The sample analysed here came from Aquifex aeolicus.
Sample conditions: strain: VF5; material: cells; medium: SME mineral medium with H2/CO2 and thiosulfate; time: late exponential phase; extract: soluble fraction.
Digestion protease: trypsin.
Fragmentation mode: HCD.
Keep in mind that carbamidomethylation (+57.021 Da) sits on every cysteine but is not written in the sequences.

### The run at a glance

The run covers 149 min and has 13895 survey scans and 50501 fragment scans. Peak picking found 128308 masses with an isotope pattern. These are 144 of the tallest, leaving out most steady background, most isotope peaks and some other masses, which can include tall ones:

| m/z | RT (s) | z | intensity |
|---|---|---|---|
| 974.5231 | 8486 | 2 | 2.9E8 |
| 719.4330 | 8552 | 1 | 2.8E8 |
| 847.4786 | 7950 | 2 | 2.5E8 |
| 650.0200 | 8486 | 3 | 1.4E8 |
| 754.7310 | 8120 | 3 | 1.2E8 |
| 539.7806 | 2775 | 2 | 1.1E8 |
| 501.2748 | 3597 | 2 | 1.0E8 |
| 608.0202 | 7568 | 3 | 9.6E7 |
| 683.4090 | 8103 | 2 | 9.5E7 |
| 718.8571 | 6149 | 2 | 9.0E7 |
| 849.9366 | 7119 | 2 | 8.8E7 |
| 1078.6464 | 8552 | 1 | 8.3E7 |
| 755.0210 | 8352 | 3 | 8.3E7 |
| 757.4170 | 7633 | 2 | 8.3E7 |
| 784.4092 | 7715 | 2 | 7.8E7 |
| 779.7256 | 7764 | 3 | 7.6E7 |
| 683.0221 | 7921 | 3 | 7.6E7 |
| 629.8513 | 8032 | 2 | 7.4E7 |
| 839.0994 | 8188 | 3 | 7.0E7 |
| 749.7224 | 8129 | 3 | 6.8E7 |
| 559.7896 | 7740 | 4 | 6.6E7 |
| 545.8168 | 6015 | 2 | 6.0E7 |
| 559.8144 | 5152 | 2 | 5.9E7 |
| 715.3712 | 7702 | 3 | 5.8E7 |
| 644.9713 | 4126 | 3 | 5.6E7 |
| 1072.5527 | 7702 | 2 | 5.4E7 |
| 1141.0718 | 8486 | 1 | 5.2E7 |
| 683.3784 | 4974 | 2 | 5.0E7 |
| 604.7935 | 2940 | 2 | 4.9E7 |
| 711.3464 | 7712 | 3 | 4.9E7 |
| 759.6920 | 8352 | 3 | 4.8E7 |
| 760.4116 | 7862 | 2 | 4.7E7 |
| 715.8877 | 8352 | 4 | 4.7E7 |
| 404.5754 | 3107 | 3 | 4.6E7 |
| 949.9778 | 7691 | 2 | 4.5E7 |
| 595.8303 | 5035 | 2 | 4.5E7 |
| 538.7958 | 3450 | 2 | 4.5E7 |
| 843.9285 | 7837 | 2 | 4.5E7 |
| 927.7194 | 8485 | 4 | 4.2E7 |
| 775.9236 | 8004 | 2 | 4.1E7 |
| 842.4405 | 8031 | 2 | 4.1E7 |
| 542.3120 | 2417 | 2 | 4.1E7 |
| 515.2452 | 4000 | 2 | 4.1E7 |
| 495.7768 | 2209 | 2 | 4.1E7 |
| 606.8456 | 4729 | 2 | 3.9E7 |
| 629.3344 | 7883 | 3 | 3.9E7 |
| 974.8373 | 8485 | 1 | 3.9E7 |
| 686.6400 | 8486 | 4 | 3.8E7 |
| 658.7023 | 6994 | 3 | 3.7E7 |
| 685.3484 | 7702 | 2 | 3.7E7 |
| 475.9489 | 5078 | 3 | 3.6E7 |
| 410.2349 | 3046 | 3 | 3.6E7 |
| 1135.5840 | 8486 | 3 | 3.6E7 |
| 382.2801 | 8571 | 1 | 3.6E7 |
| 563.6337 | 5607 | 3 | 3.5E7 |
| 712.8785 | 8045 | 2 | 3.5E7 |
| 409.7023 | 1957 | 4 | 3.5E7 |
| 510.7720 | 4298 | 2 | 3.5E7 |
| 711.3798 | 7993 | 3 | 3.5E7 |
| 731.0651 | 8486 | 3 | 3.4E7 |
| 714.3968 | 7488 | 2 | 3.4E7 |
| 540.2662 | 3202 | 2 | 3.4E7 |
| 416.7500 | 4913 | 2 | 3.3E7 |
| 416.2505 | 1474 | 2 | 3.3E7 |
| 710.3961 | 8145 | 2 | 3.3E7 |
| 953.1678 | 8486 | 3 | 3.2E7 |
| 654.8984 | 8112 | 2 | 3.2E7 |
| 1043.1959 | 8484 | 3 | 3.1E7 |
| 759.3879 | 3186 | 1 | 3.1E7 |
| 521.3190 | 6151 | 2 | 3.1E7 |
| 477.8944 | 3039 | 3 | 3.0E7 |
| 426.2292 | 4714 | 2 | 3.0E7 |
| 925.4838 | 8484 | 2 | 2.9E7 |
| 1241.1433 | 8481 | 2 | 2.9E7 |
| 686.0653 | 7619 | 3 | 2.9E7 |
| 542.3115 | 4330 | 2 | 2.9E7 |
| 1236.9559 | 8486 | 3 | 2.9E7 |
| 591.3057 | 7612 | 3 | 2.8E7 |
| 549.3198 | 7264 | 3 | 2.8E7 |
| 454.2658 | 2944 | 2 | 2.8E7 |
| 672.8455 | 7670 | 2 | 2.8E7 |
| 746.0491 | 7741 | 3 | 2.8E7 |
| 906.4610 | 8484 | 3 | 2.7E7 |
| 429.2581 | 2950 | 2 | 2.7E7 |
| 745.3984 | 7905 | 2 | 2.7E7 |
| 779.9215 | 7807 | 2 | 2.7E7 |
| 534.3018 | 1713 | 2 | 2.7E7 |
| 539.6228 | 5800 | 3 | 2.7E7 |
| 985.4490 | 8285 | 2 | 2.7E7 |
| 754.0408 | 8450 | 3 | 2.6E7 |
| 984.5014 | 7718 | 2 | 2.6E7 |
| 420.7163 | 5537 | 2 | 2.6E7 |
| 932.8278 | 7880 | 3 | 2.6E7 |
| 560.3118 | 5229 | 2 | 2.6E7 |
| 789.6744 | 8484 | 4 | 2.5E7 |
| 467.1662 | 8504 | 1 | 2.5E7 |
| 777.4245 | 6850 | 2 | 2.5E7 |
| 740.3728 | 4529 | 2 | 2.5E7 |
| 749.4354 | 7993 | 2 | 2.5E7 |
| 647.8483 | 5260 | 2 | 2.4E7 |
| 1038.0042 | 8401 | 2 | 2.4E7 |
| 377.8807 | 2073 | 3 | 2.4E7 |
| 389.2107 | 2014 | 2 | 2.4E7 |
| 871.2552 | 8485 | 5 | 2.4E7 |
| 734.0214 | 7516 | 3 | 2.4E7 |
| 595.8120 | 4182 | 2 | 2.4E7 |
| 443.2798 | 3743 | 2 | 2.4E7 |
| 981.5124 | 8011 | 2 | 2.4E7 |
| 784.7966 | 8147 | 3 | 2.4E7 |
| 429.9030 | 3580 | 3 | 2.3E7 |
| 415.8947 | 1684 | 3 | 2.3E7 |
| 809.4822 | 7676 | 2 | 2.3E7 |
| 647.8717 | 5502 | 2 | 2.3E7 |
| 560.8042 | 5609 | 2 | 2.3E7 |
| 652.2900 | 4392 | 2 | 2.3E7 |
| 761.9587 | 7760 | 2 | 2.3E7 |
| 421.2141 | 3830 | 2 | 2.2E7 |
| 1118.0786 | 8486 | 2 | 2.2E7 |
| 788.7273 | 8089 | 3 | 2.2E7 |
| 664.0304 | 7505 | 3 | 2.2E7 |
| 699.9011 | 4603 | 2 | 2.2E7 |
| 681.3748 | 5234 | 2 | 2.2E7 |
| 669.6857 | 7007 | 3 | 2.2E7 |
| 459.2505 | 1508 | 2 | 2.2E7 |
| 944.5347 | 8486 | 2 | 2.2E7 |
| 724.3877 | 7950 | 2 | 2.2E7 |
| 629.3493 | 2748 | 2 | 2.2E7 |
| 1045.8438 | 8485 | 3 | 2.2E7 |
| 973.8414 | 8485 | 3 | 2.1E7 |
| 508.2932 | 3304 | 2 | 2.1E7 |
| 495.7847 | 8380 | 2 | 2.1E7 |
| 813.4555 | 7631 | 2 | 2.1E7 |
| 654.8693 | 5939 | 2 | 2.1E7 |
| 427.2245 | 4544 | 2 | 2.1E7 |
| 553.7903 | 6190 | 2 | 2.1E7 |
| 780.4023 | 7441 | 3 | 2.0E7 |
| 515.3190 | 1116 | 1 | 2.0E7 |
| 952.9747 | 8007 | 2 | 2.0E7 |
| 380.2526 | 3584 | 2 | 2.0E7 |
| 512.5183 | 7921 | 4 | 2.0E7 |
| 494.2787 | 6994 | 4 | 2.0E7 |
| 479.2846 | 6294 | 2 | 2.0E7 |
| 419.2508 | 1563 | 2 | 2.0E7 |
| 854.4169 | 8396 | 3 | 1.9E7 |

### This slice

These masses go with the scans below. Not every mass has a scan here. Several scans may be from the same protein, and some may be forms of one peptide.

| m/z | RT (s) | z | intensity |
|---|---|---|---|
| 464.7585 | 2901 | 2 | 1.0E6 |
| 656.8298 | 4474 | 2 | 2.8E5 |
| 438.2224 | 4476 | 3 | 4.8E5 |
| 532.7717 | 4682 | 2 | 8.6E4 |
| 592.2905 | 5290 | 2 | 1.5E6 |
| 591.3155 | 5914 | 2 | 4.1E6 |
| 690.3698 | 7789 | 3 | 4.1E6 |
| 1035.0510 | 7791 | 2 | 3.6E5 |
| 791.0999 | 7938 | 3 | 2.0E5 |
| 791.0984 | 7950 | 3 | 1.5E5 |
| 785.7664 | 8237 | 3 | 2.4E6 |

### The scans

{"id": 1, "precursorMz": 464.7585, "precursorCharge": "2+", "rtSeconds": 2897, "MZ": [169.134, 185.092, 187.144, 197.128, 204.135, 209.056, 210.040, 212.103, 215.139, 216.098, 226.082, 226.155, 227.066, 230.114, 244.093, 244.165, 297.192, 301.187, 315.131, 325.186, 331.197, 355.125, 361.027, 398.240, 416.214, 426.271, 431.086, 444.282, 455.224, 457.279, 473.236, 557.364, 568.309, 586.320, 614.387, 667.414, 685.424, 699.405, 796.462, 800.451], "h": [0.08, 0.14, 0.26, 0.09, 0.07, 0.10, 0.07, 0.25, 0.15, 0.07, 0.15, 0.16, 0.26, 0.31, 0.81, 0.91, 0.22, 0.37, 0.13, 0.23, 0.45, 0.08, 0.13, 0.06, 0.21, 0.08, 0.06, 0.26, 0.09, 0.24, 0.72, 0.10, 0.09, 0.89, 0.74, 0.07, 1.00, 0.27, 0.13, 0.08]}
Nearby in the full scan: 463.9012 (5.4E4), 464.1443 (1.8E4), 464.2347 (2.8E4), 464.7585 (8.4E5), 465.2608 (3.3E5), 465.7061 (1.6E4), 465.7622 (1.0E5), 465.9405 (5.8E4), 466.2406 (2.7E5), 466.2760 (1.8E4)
Ion assignments: 244.165 (y2); 331.197 (y3); 444.282 (y4); 557.364 (y5); 614.387 (y6); 685.424 (y7); 244.093 (b2); 315.131 (b3); 226.155 (y2-H2O); 426.271 (y4-H2O); 667.414 (y7-H2O); 796.462 (y8-NH3); 398.240 (y8-H2O^2); 226.082 (b2-H2O); 227.066 (b2-NH3); 355.125 (b4-NH3); 216.098 (a2); 185.092 (int SP)
Hits:
1. DQAGILSPK: 0.75
2. DQAGLLSPK: 0.25
The I/L forms fit the peaks equally well.
Source protein: Oxaloacetate decarboxylase alpha chain (oadA, O67544)

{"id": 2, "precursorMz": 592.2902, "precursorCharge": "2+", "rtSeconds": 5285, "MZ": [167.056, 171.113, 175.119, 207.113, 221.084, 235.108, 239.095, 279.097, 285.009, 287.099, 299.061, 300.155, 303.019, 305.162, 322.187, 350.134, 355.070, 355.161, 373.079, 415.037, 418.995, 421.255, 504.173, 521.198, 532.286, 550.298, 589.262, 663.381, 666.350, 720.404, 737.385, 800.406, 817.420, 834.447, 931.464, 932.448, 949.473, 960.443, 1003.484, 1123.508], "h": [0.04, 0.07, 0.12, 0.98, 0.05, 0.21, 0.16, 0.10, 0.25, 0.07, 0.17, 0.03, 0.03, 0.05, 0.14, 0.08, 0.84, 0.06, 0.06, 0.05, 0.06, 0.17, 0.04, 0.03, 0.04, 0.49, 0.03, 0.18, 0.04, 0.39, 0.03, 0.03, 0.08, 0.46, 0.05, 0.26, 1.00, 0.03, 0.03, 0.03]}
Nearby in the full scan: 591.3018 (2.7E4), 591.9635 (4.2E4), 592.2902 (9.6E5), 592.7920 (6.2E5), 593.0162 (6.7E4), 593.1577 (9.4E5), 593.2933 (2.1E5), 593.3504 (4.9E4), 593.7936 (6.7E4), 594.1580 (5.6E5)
Ion assignments: 175.119 (y1); 322.187 (y2); 421.255 (y3); 550.298 (y4); 663.381 (y5); 720.404 (y6); 834.447 (y7); 949.473 (y8); 235.108 (b2); 350.134 (b3); 521.198 (b5); 305.162 (y2-NH3); 532.286 (y4-H2O); 817.420 (y7-NH3); 931.464 (y8-H2O); 932.448 (y8-NH3); 504.173 (b5-NH3); 207.113 (a2); 171.113 (int GI); 279.097 (int YD); 287.099 (int DNG); 300.155 (int GIE)
Hits:
1. AYDNGIEVFR: 0.99
Source protein: Oxaloacetate decarboxylase alpha chain (oadA, O67544)

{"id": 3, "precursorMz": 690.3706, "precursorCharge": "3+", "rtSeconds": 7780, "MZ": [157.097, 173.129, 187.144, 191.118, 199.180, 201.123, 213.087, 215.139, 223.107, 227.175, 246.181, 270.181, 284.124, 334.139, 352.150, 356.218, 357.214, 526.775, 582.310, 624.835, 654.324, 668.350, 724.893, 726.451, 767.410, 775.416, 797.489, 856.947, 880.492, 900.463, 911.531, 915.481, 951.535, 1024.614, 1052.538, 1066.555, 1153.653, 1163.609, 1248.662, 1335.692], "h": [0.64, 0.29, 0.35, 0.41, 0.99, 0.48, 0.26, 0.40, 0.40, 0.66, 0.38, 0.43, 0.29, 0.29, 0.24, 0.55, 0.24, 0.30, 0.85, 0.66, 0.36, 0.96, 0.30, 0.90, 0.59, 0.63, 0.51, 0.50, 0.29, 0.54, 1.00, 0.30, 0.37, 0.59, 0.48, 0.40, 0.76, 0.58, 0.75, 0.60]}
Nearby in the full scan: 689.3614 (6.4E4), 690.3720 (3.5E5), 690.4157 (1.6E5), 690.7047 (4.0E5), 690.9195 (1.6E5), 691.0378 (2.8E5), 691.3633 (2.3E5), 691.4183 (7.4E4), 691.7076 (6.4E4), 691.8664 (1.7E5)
Ion assignments: 246.181 (y2); 915.481 (y7); 1052.538 (y8); 526.775 (y8^2); 1248.662 (y10); 624.835 (y10^2); 1335.692 (y11); 668.350 (y11^2); 724.893 (y12^2); 775.416 (y13^2); 856.947 (y14^2); 900.463 (y15^2); 157.097 (b2); 270.181 (b3); 357.214 (b4); 334.139 (int SYT-H2O); 352.150 (int SYT)
Hits:
1. GVLSYTISPVHTIEYYVK: 0.99
Source protein: Oxaloacetate decarboxylase alpha chain (oadA, O67544)
Apparently also in the isolation window: LIELNAPDIIIR, 2+, precursor 690.42. Ions: 227.175 (b2); 356.218 (b3); 726.451 (y6); 797.489 (y7); 911.531 (y8); 1024.614 (y9); 1153.653 (y10)

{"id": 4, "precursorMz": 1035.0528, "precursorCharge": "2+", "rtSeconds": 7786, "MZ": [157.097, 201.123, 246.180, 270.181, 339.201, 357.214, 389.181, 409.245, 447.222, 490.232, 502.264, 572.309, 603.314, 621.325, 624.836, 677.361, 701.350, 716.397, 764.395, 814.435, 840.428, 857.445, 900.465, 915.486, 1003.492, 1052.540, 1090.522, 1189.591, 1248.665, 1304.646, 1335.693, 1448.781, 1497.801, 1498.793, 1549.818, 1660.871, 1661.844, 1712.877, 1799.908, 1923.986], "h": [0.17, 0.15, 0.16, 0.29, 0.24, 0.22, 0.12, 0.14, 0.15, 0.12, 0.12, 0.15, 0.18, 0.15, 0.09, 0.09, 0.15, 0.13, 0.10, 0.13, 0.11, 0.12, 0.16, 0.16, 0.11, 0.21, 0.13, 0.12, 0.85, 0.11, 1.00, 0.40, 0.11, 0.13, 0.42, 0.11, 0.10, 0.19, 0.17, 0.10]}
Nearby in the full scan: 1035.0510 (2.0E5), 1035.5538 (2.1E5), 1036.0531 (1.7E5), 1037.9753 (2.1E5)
Same neutral mass as scan 3, in a different charge state and at about the same time. Recurring here: scan 3's b4, y2, y7, y8, y10, y10^2, y11 and y15^2.
Ion assignments: 246.180 (y2); 409.245 (y3); 572.309 (y4); 701.350 (y5); 814.435 (y6); 915.486 (y7); 1052.540 (y8); 1248.665 (y10); 624.836 (y10^2); 1335.693 (y11); 1448.781 (y12); 1549.818 (y13); 1712.877 (y14); 1799.908 (y15); 900.465 (y15^2); 157.097 (b2); 270.181 (b3); 357.214 (b4); 621.325 (b6); 1497.801 (b14); 1660.871 (b15); 339.201 (b4-H2O); 502.264 (b5-H2O); 603.314 (b6-H2O); 716.397 (b7-H2O); 201.123 (int LS); 677.361 (int PVHTIE); 1498.793 (b14 M+1)
Hits:
1. GVLSYTISPVHTIEYYVK: 0.99
Source protein: Oxaloacetate decarboxylase alpha chain (oadA, O67544)

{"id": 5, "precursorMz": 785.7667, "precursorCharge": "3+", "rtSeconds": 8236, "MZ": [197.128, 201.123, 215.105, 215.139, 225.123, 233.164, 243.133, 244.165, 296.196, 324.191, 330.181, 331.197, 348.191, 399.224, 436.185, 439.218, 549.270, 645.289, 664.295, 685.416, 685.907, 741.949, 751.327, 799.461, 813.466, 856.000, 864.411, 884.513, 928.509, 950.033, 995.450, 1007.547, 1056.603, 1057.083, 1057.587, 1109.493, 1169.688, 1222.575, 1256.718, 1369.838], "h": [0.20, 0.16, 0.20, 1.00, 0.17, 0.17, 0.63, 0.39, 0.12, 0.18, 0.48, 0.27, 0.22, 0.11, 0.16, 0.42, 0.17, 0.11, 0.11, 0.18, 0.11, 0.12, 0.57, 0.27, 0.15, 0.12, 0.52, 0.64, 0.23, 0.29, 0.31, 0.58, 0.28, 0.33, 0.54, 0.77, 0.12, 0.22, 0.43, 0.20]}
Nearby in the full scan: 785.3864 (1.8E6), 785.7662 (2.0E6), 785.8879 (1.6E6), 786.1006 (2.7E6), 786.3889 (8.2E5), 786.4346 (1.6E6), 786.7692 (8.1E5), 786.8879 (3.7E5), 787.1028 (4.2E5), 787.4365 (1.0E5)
Ion assignments: 244.165 (y2); 331.197 (y3); 685.416 (y7); 928.509 (y9); 1056.603 (y10); 1169.688 (y11); 1256.718 (y12); 741.949 (y14^2); 799.461 (y15^2); 856.000 (y16^2); 884.513 (y17^2); 950.033 (y18^2); 1007.547 (y19^2); 1057.083 (y20^2); 243.133 (b2); 645.289 (b6); 225.123 (b2-H2O); 324.191 (b3-H2O); 439.218 (b4-H2O); 215.139 (a2); 201.123 (int IS); 399.224 (int GIDI); 1057.587 (y20^2 M+1)
Hits:
1. ELVDMGIDIISIKDQAGILSPK: 0.99
Source protein: Oxaloacetate decarboxylase alpha chain (oadA, O67544)

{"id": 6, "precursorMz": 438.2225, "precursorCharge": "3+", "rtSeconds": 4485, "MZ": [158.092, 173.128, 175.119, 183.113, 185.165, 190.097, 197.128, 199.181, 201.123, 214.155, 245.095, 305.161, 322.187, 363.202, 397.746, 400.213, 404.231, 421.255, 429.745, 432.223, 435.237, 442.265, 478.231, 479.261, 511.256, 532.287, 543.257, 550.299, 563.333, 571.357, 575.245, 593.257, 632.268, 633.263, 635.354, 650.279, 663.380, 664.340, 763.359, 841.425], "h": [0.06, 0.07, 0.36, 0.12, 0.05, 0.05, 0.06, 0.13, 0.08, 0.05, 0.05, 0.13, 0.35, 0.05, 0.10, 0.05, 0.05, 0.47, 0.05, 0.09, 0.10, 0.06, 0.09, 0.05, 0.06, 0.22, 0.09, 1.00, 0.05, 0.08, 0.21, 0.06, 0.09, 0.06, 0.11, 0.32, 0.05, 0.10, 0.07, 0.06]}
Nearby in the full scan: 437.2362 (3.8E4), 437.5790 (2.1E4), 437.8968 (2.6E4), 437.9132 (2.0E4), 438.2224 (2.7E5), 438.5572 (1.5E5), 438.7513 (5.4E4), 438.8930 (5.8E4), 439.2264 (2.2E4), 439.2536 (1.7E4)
Relative to scan 2, the neutral mass is about 129.08 Da heavier. The peaks in common include that scan's y1, y2, y3, y4 and y5. Moved by the same mass: that scan's b5 to 650.279 (b6 here).
Ion assignments: 175.119 (y1); 322.187 (y2); 421.255 (y3); 550.299 (y4); 663.380 (y5); 363.202 (b3); 478.231 (b4); 593.257 (b5); 650.279 (b6); 763.359 (b7); 158.092 (y1-NH3); 305.161 (y2-NH3); 404.231 (y3-NH3); 532.287 (y4-H2O); 183.113 (b2-NH3); 575.245 (b5-H2O); 632.268 (b6-H2O); 432.223 (precursor-H2O^3)
Hits:
1. KAYDN[+0.9840]GIEVFR: 0.98
Source protein: Oxaloacetate decarboxylase alpha chain (oadA, O67544)

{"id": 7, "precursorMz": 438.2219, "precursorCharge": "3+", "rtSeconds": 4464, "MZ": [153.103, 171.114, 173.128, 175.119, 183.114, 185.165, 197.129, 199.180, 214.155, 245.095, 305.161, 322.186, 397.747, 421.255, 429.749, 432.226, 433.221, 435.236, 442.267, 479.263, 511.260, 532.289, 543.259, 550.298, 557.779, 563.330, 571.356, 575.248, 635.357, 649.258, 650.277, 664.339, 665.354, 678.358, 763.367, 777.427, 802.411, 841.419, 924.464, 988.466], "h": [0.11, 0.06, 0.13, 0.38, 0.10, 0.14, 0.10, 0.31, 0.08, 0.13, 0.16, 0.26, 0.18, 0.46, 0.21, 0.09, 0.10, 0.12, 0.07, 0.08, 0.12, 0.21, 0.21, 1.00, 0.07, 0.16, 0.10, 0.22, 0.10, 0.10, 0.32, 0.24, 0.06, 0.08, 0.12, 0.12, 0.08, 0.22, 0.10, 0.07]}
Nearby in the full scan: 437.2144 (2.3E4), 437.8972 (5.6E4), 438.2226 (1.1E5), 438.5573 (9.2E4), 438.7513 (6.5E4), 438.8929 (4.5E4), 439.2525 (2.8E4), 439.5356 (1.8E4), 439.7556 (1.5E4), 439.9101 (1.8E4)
Same precursor as scan 6 and at about the same time. The peaks in common include scan 6's b6, b7, y1, y2, y3 and y4.
Ion assignments: 175.119 (y1); 322.186 (y2); 421.255 (y3); 550.298 (y4); 650.277 (b6); 763.367 (b7); 305.161 (y2-NH3); 532.289 (y4-H2O); 183.114 (b2-NH3); 575.248 (b5-H2O); 171.114 (int GI)
Hits:
1. KAYDN[+0.9840]GIEVFR: 0.95
Source protein: Oxaloacetate decarboxylase alpha chain (oadA, O67544)

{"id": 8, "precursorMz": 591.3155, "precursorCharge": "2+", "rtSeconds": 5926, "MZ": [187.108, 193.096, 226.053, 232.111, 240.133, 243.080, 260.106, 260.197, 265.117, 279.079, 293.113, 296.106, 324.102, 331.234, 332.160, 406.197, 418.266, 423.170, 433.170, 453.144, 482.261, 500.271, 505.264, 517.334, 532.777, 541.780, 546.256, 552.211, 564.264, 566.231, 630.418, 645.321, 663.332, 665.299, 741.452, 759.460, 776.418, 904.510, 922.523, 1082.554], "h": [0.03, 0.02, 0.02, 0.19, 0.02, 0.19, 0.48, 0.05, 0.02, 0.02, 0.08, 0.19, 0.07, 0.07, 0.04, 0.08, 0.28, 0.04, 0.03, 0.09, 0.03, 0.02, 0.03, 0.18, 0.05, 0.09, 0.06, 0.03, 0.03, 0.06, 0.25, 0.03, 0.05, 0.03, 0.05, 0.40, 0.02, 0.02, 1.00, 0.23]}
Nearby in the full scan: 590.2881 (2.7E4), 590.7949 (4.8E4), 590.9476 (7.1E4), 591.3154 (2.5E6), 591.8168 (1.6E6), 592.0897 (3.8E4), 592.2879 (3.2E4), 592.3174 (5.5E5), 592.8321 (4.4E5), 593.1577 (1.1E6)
Ion assignments: 260.197 (y2); 331.234 (y3); 418.266 (y4); 517.334 (y5); 630.418 (y6); 759.460 (y7); 922.523 (y8); 1082.554 (y9); 541.780 (y9^2); 260.106 (b2); 423.170 (b3); 552.211 (b4); 665.299 (b5); 741.452 (y7-H2O); 904.510 (y8-H2O); 532.777 (y9-H2O^2); 232.111 (a2); 187.108 (int VS); 265.117 (int YE-CO); 293.113 (int YE); 296.106 (int CY-CO); 324.102 (int CY); 406.197 (int YEL); 453.144 (int CYE); 505.264 (int YELV); 566.231 (int CYEL)
Hits:
1. VCYELVSALK: 0.99
Source protein: Oxaloacetate decarboxylase alpha chain (oadA, O67544)

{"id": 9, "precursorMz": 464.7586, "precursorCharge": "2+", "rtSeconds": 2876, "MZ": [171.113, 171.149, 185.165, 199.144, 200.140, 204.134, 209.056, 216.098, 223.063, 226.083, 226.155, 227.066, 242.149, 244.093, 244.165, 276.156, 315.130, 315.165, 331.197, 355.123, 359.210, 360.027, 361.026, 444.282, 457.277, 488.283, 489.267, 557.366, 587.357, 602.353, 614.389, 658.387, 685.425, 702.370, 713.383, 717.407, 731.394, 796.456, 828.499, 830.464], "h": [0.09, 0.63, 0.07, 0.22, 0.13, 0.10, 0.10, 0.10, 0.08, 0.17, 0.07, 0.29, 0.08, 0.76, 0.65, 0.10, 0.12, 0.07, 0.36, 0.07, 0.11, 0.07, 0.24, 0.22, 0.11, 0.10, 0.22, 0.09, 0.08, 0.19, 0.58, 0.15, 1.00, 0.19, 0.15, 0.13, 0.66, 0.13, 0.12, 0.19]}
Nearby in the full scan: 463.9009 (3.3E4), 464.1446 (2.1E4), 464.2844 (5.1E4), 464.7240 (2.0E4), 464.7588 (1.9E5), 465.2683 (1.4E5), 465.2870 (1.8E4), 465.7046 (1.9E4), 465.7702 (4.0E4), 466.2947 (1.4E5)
Against scan 5, this peptide measures about 1426.78 Da lighter. The peaks in common include scan 5's y2, y3 and y7.
Ion assignments: 244.165 (y2); 331.197 (y3); 444.282 (y4); 557.366 (y5); 614.389 (y6); 685.425 (y7); 244.093 (b2); 315.130 (b3); 226.155 (y2-H2O); 796.456 (y8-NH3); 226.083 (b2-H2O); 227.066 (b2-NH3); 355.123 (b4-NH3); 216.098 (a2); 171.113 (int GI); 242.149 (int AGI)
Hits:
1. DQAGILSPK: 0.75
2. DQAGLLSPK: 0.25
The I/L forms fit the peaks equally well.
Source protein: Oxaloacetate decarboxylase alpha chain (oadA, O67544)
Apparently also in the isolation window: VVELGGVEK, 2+, precursor 465.27. Ions: 199.144 (b2); 276.156 (y2); 489.267 (y5); 602.353 (y6); 731.394 (y7); 830.464 (y8)

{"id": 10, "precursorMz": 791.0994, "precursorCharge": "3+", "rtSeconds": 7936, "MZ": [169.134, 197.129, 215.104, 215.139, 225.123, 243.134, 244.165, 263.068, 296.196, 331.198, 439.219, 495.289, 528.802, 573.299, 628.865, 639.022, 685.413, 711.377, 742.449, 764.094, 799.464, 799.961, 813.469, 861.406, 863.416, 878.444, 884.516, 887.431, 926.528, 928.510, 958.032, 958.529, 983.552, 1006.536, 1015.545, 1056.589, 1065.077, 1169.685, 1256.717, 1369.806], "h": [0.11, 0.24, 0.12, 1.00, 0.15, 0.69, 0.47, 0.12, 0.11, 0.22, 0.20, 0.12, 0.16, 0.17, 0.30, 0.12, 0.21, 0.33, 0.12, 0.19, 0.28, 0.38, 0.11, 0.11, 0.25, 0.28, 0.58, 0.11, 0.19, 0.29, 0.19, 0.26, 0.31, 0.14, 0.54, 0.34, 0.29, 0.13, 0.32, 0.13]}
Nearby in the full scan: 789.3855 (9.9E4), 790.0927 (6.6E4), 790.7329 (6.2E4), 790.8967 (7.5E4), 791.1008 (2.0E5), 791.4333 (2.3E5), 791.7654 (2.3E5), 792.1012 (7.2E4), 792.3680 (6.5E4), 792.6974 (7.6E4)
Relative to scan 5, this peptide measures about 16.00 Da heavier. Recurring here: scan 5's y3, y7, y9, y10, y11, y12, y15^2 and y17^2. Moved by the same mass, divided by the ion's charge: scan 5's y18^2 to 958.032, y19^2 to 1015.545, y20^2 to 1065.077.
Ion assignments: 244.165 (y2); 331.198 (y3); 685.413 (y7); 928.510 (y9); 1056.589 (y10); 528.802 (y10^2); 1169.685 (y11); 1256.717 (y12); 628.865 (y12^2); 1369.806 (y13); 799.464 (y15^2); 884.516 (y17^2); 958.032 (y18^2); 1015.545 (y19^2); 1065.077 (y20^2); 243.134 (b2); 983.552 (y19-CH4SO^2); 1006.536 (y19-H2O^2); 225.123 (b2-H2O); 439.219 (b4-H2O); 215.139 (a2); 215.104 (int VD); 263.068 (int DM[+15.9949]); 799.961 (y15^2 M+1); 958.529 (y18^2 M+1)
Hits:
1. ELVDM[+15.9949]GIDIISIKDQAGILSPK: 0.99
Source protein: Oxaloacetate decarboxylase alpha chain (oadA, O67544)

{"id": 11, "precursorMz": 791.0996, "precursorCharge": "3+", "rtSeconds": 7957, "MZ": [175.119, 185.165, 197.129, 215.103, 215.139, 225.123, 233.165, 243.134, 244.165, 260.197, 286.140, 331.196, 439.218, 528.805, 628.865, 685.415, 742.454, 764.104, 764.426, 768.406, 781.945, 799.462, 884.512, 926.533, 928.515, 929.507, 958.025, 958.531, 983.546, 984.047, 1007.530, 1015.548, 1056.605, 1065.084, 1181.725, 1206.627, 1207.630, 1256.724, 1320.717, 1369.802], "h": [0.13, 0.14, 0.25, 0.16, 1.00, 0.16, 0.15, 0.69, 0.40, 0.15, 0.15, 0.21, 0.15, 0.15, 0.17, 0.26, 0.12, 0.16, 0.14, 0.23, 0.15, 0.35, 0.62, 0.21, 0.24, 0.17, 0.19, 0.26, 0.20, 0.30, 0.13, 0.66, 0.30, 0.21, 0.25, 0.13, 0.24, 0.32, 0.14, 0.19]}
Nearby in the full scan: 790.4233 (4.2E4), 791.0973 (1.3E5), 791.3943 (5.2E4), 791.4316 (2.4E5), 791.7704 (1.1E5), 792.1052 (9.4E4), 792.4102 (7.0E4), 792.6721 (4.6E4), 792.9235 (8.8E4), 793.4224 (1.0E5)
Same precursor as scan 10 and at about the same time. The peaks in common include that scan's y12, y12^2, y13, y15^2, y17^2, y18^2, y19^2 and y20^2.
Ion assignments: 244.165 (y2); 331.196 (y3); 685.415 (y7); 928.515 (y9); 1056.605 (y10); 528.805 (y10^2); 1256.724 (y12); 628.865 (y12^2); 1369.802 (y13); 799.462 (y15^2); 884.512 (y17^2); 958.025 (y18^2); 1015.548 (y19^2); 1065.084 (y20^2); 243.134 (b2); 983.546 (y19-CH4SO^2); 225.123 (b2-H2O); 439.218 (b4-H2O); 215.139 (a2); 215.103 (int VD); 286.140 (int GID); 958.531 (y18^2 M+1); 984.047 (y19-CH4SO^2 M+1)
Hits:
1. ELVDM[+15.9949]GIDIISIKDQAGILSPK: 0.99
Source protein: Oxaloacetate decarboxylase alpha chain (oadA, O67544)

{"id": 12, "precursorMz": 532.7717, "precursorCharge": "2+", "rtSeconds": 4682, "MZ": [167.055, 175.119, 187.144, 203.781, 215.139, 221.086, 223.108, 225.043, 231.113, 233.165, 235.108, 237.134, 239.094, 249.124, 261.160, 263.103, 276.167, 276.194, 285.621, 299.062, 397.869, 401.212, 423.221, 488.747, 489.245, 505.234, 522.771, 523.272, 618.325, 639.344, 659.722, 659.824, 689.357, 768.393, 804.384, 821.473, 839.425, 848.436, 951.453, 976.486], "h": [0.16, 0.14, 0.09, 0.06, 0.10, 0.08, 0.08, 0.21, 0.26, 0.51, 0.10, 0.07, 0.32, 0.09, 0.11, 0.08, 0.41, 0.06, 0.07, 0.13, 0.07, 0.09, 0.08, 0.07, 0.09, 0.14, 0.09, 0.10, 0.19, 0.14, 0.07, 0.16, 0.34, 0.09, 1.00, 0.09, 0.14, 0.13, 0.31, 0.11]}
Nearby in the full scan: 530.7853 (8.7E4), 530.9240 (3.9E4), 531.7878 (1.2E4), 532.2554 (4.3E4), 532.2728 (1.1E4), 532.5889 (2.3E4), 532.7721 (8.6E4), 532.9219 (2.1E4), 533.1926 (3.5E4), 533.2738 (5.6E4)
Ion assignments: 175.119 (y1); 276.167 (y2); 505.234 (y4); 618.325 (y5); 689.357 (y6); 804.384 (y7); 951.453 (y8); 261.160 (b2); 233.165 (a2); 235.108 (int FD-CO); 263.103 (int FD)
Hits:
1. IFDALNDTR: 0.99
Source protein: Oxaloacetate decarboxylase alpha chain (oadA, O67544)
Apparently also in the isolation window: EFGGEVHAEISYTR, 3+, precursor 532.25. Ions: 639.344 (y5); 768.393 (y6); 839.425 (y7); 976.486 (y8)

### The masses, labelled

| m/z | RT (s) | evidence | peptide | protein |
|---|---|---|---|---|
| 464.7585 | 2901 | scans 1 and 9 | DQAGILSPK (I or L uncertain) | oadA |
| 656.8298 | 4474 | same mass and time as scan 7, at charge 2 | KAYDN[+0.9840]GIEVFR | oadA |
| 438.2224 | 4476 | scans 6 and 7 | KAYDN[+0.9840]GIEVFR | oadA |
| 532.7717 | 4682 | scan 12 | IFDALNDTR | oadA |
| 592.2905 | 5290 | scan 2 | AYDNGIEVFR | oadA |
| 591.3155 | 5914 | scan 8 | VCYELVSALK | oadA |
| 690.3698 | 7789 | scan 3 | GVLSYTISPVHTIEYYVK | oadA |
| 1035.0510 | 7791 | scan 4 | GVLSYTISPVHTIEYYVK | oadA |
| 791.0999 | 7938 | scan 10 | ELVDM[+15.9949]GIDIISIKDQAGILSPK | oadA |
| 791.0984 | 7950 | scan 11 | ELVDM[+15.9949]GIDIISIKDQAGILSPK | oadA |
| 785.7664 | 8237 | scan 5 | ELVDMGIDIISIKDQAGILSPK | oadA |

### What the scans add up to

- Scans 1, 2, 3, 4, 5, 6, 7, 8, 9, 10, 11 and 12: 7 peptides of Oxaloacetate decarboxylase alpha chain (oadA, O67544). These scans cover residues 104-123, 141-158 and 162-193 of its 620 residues.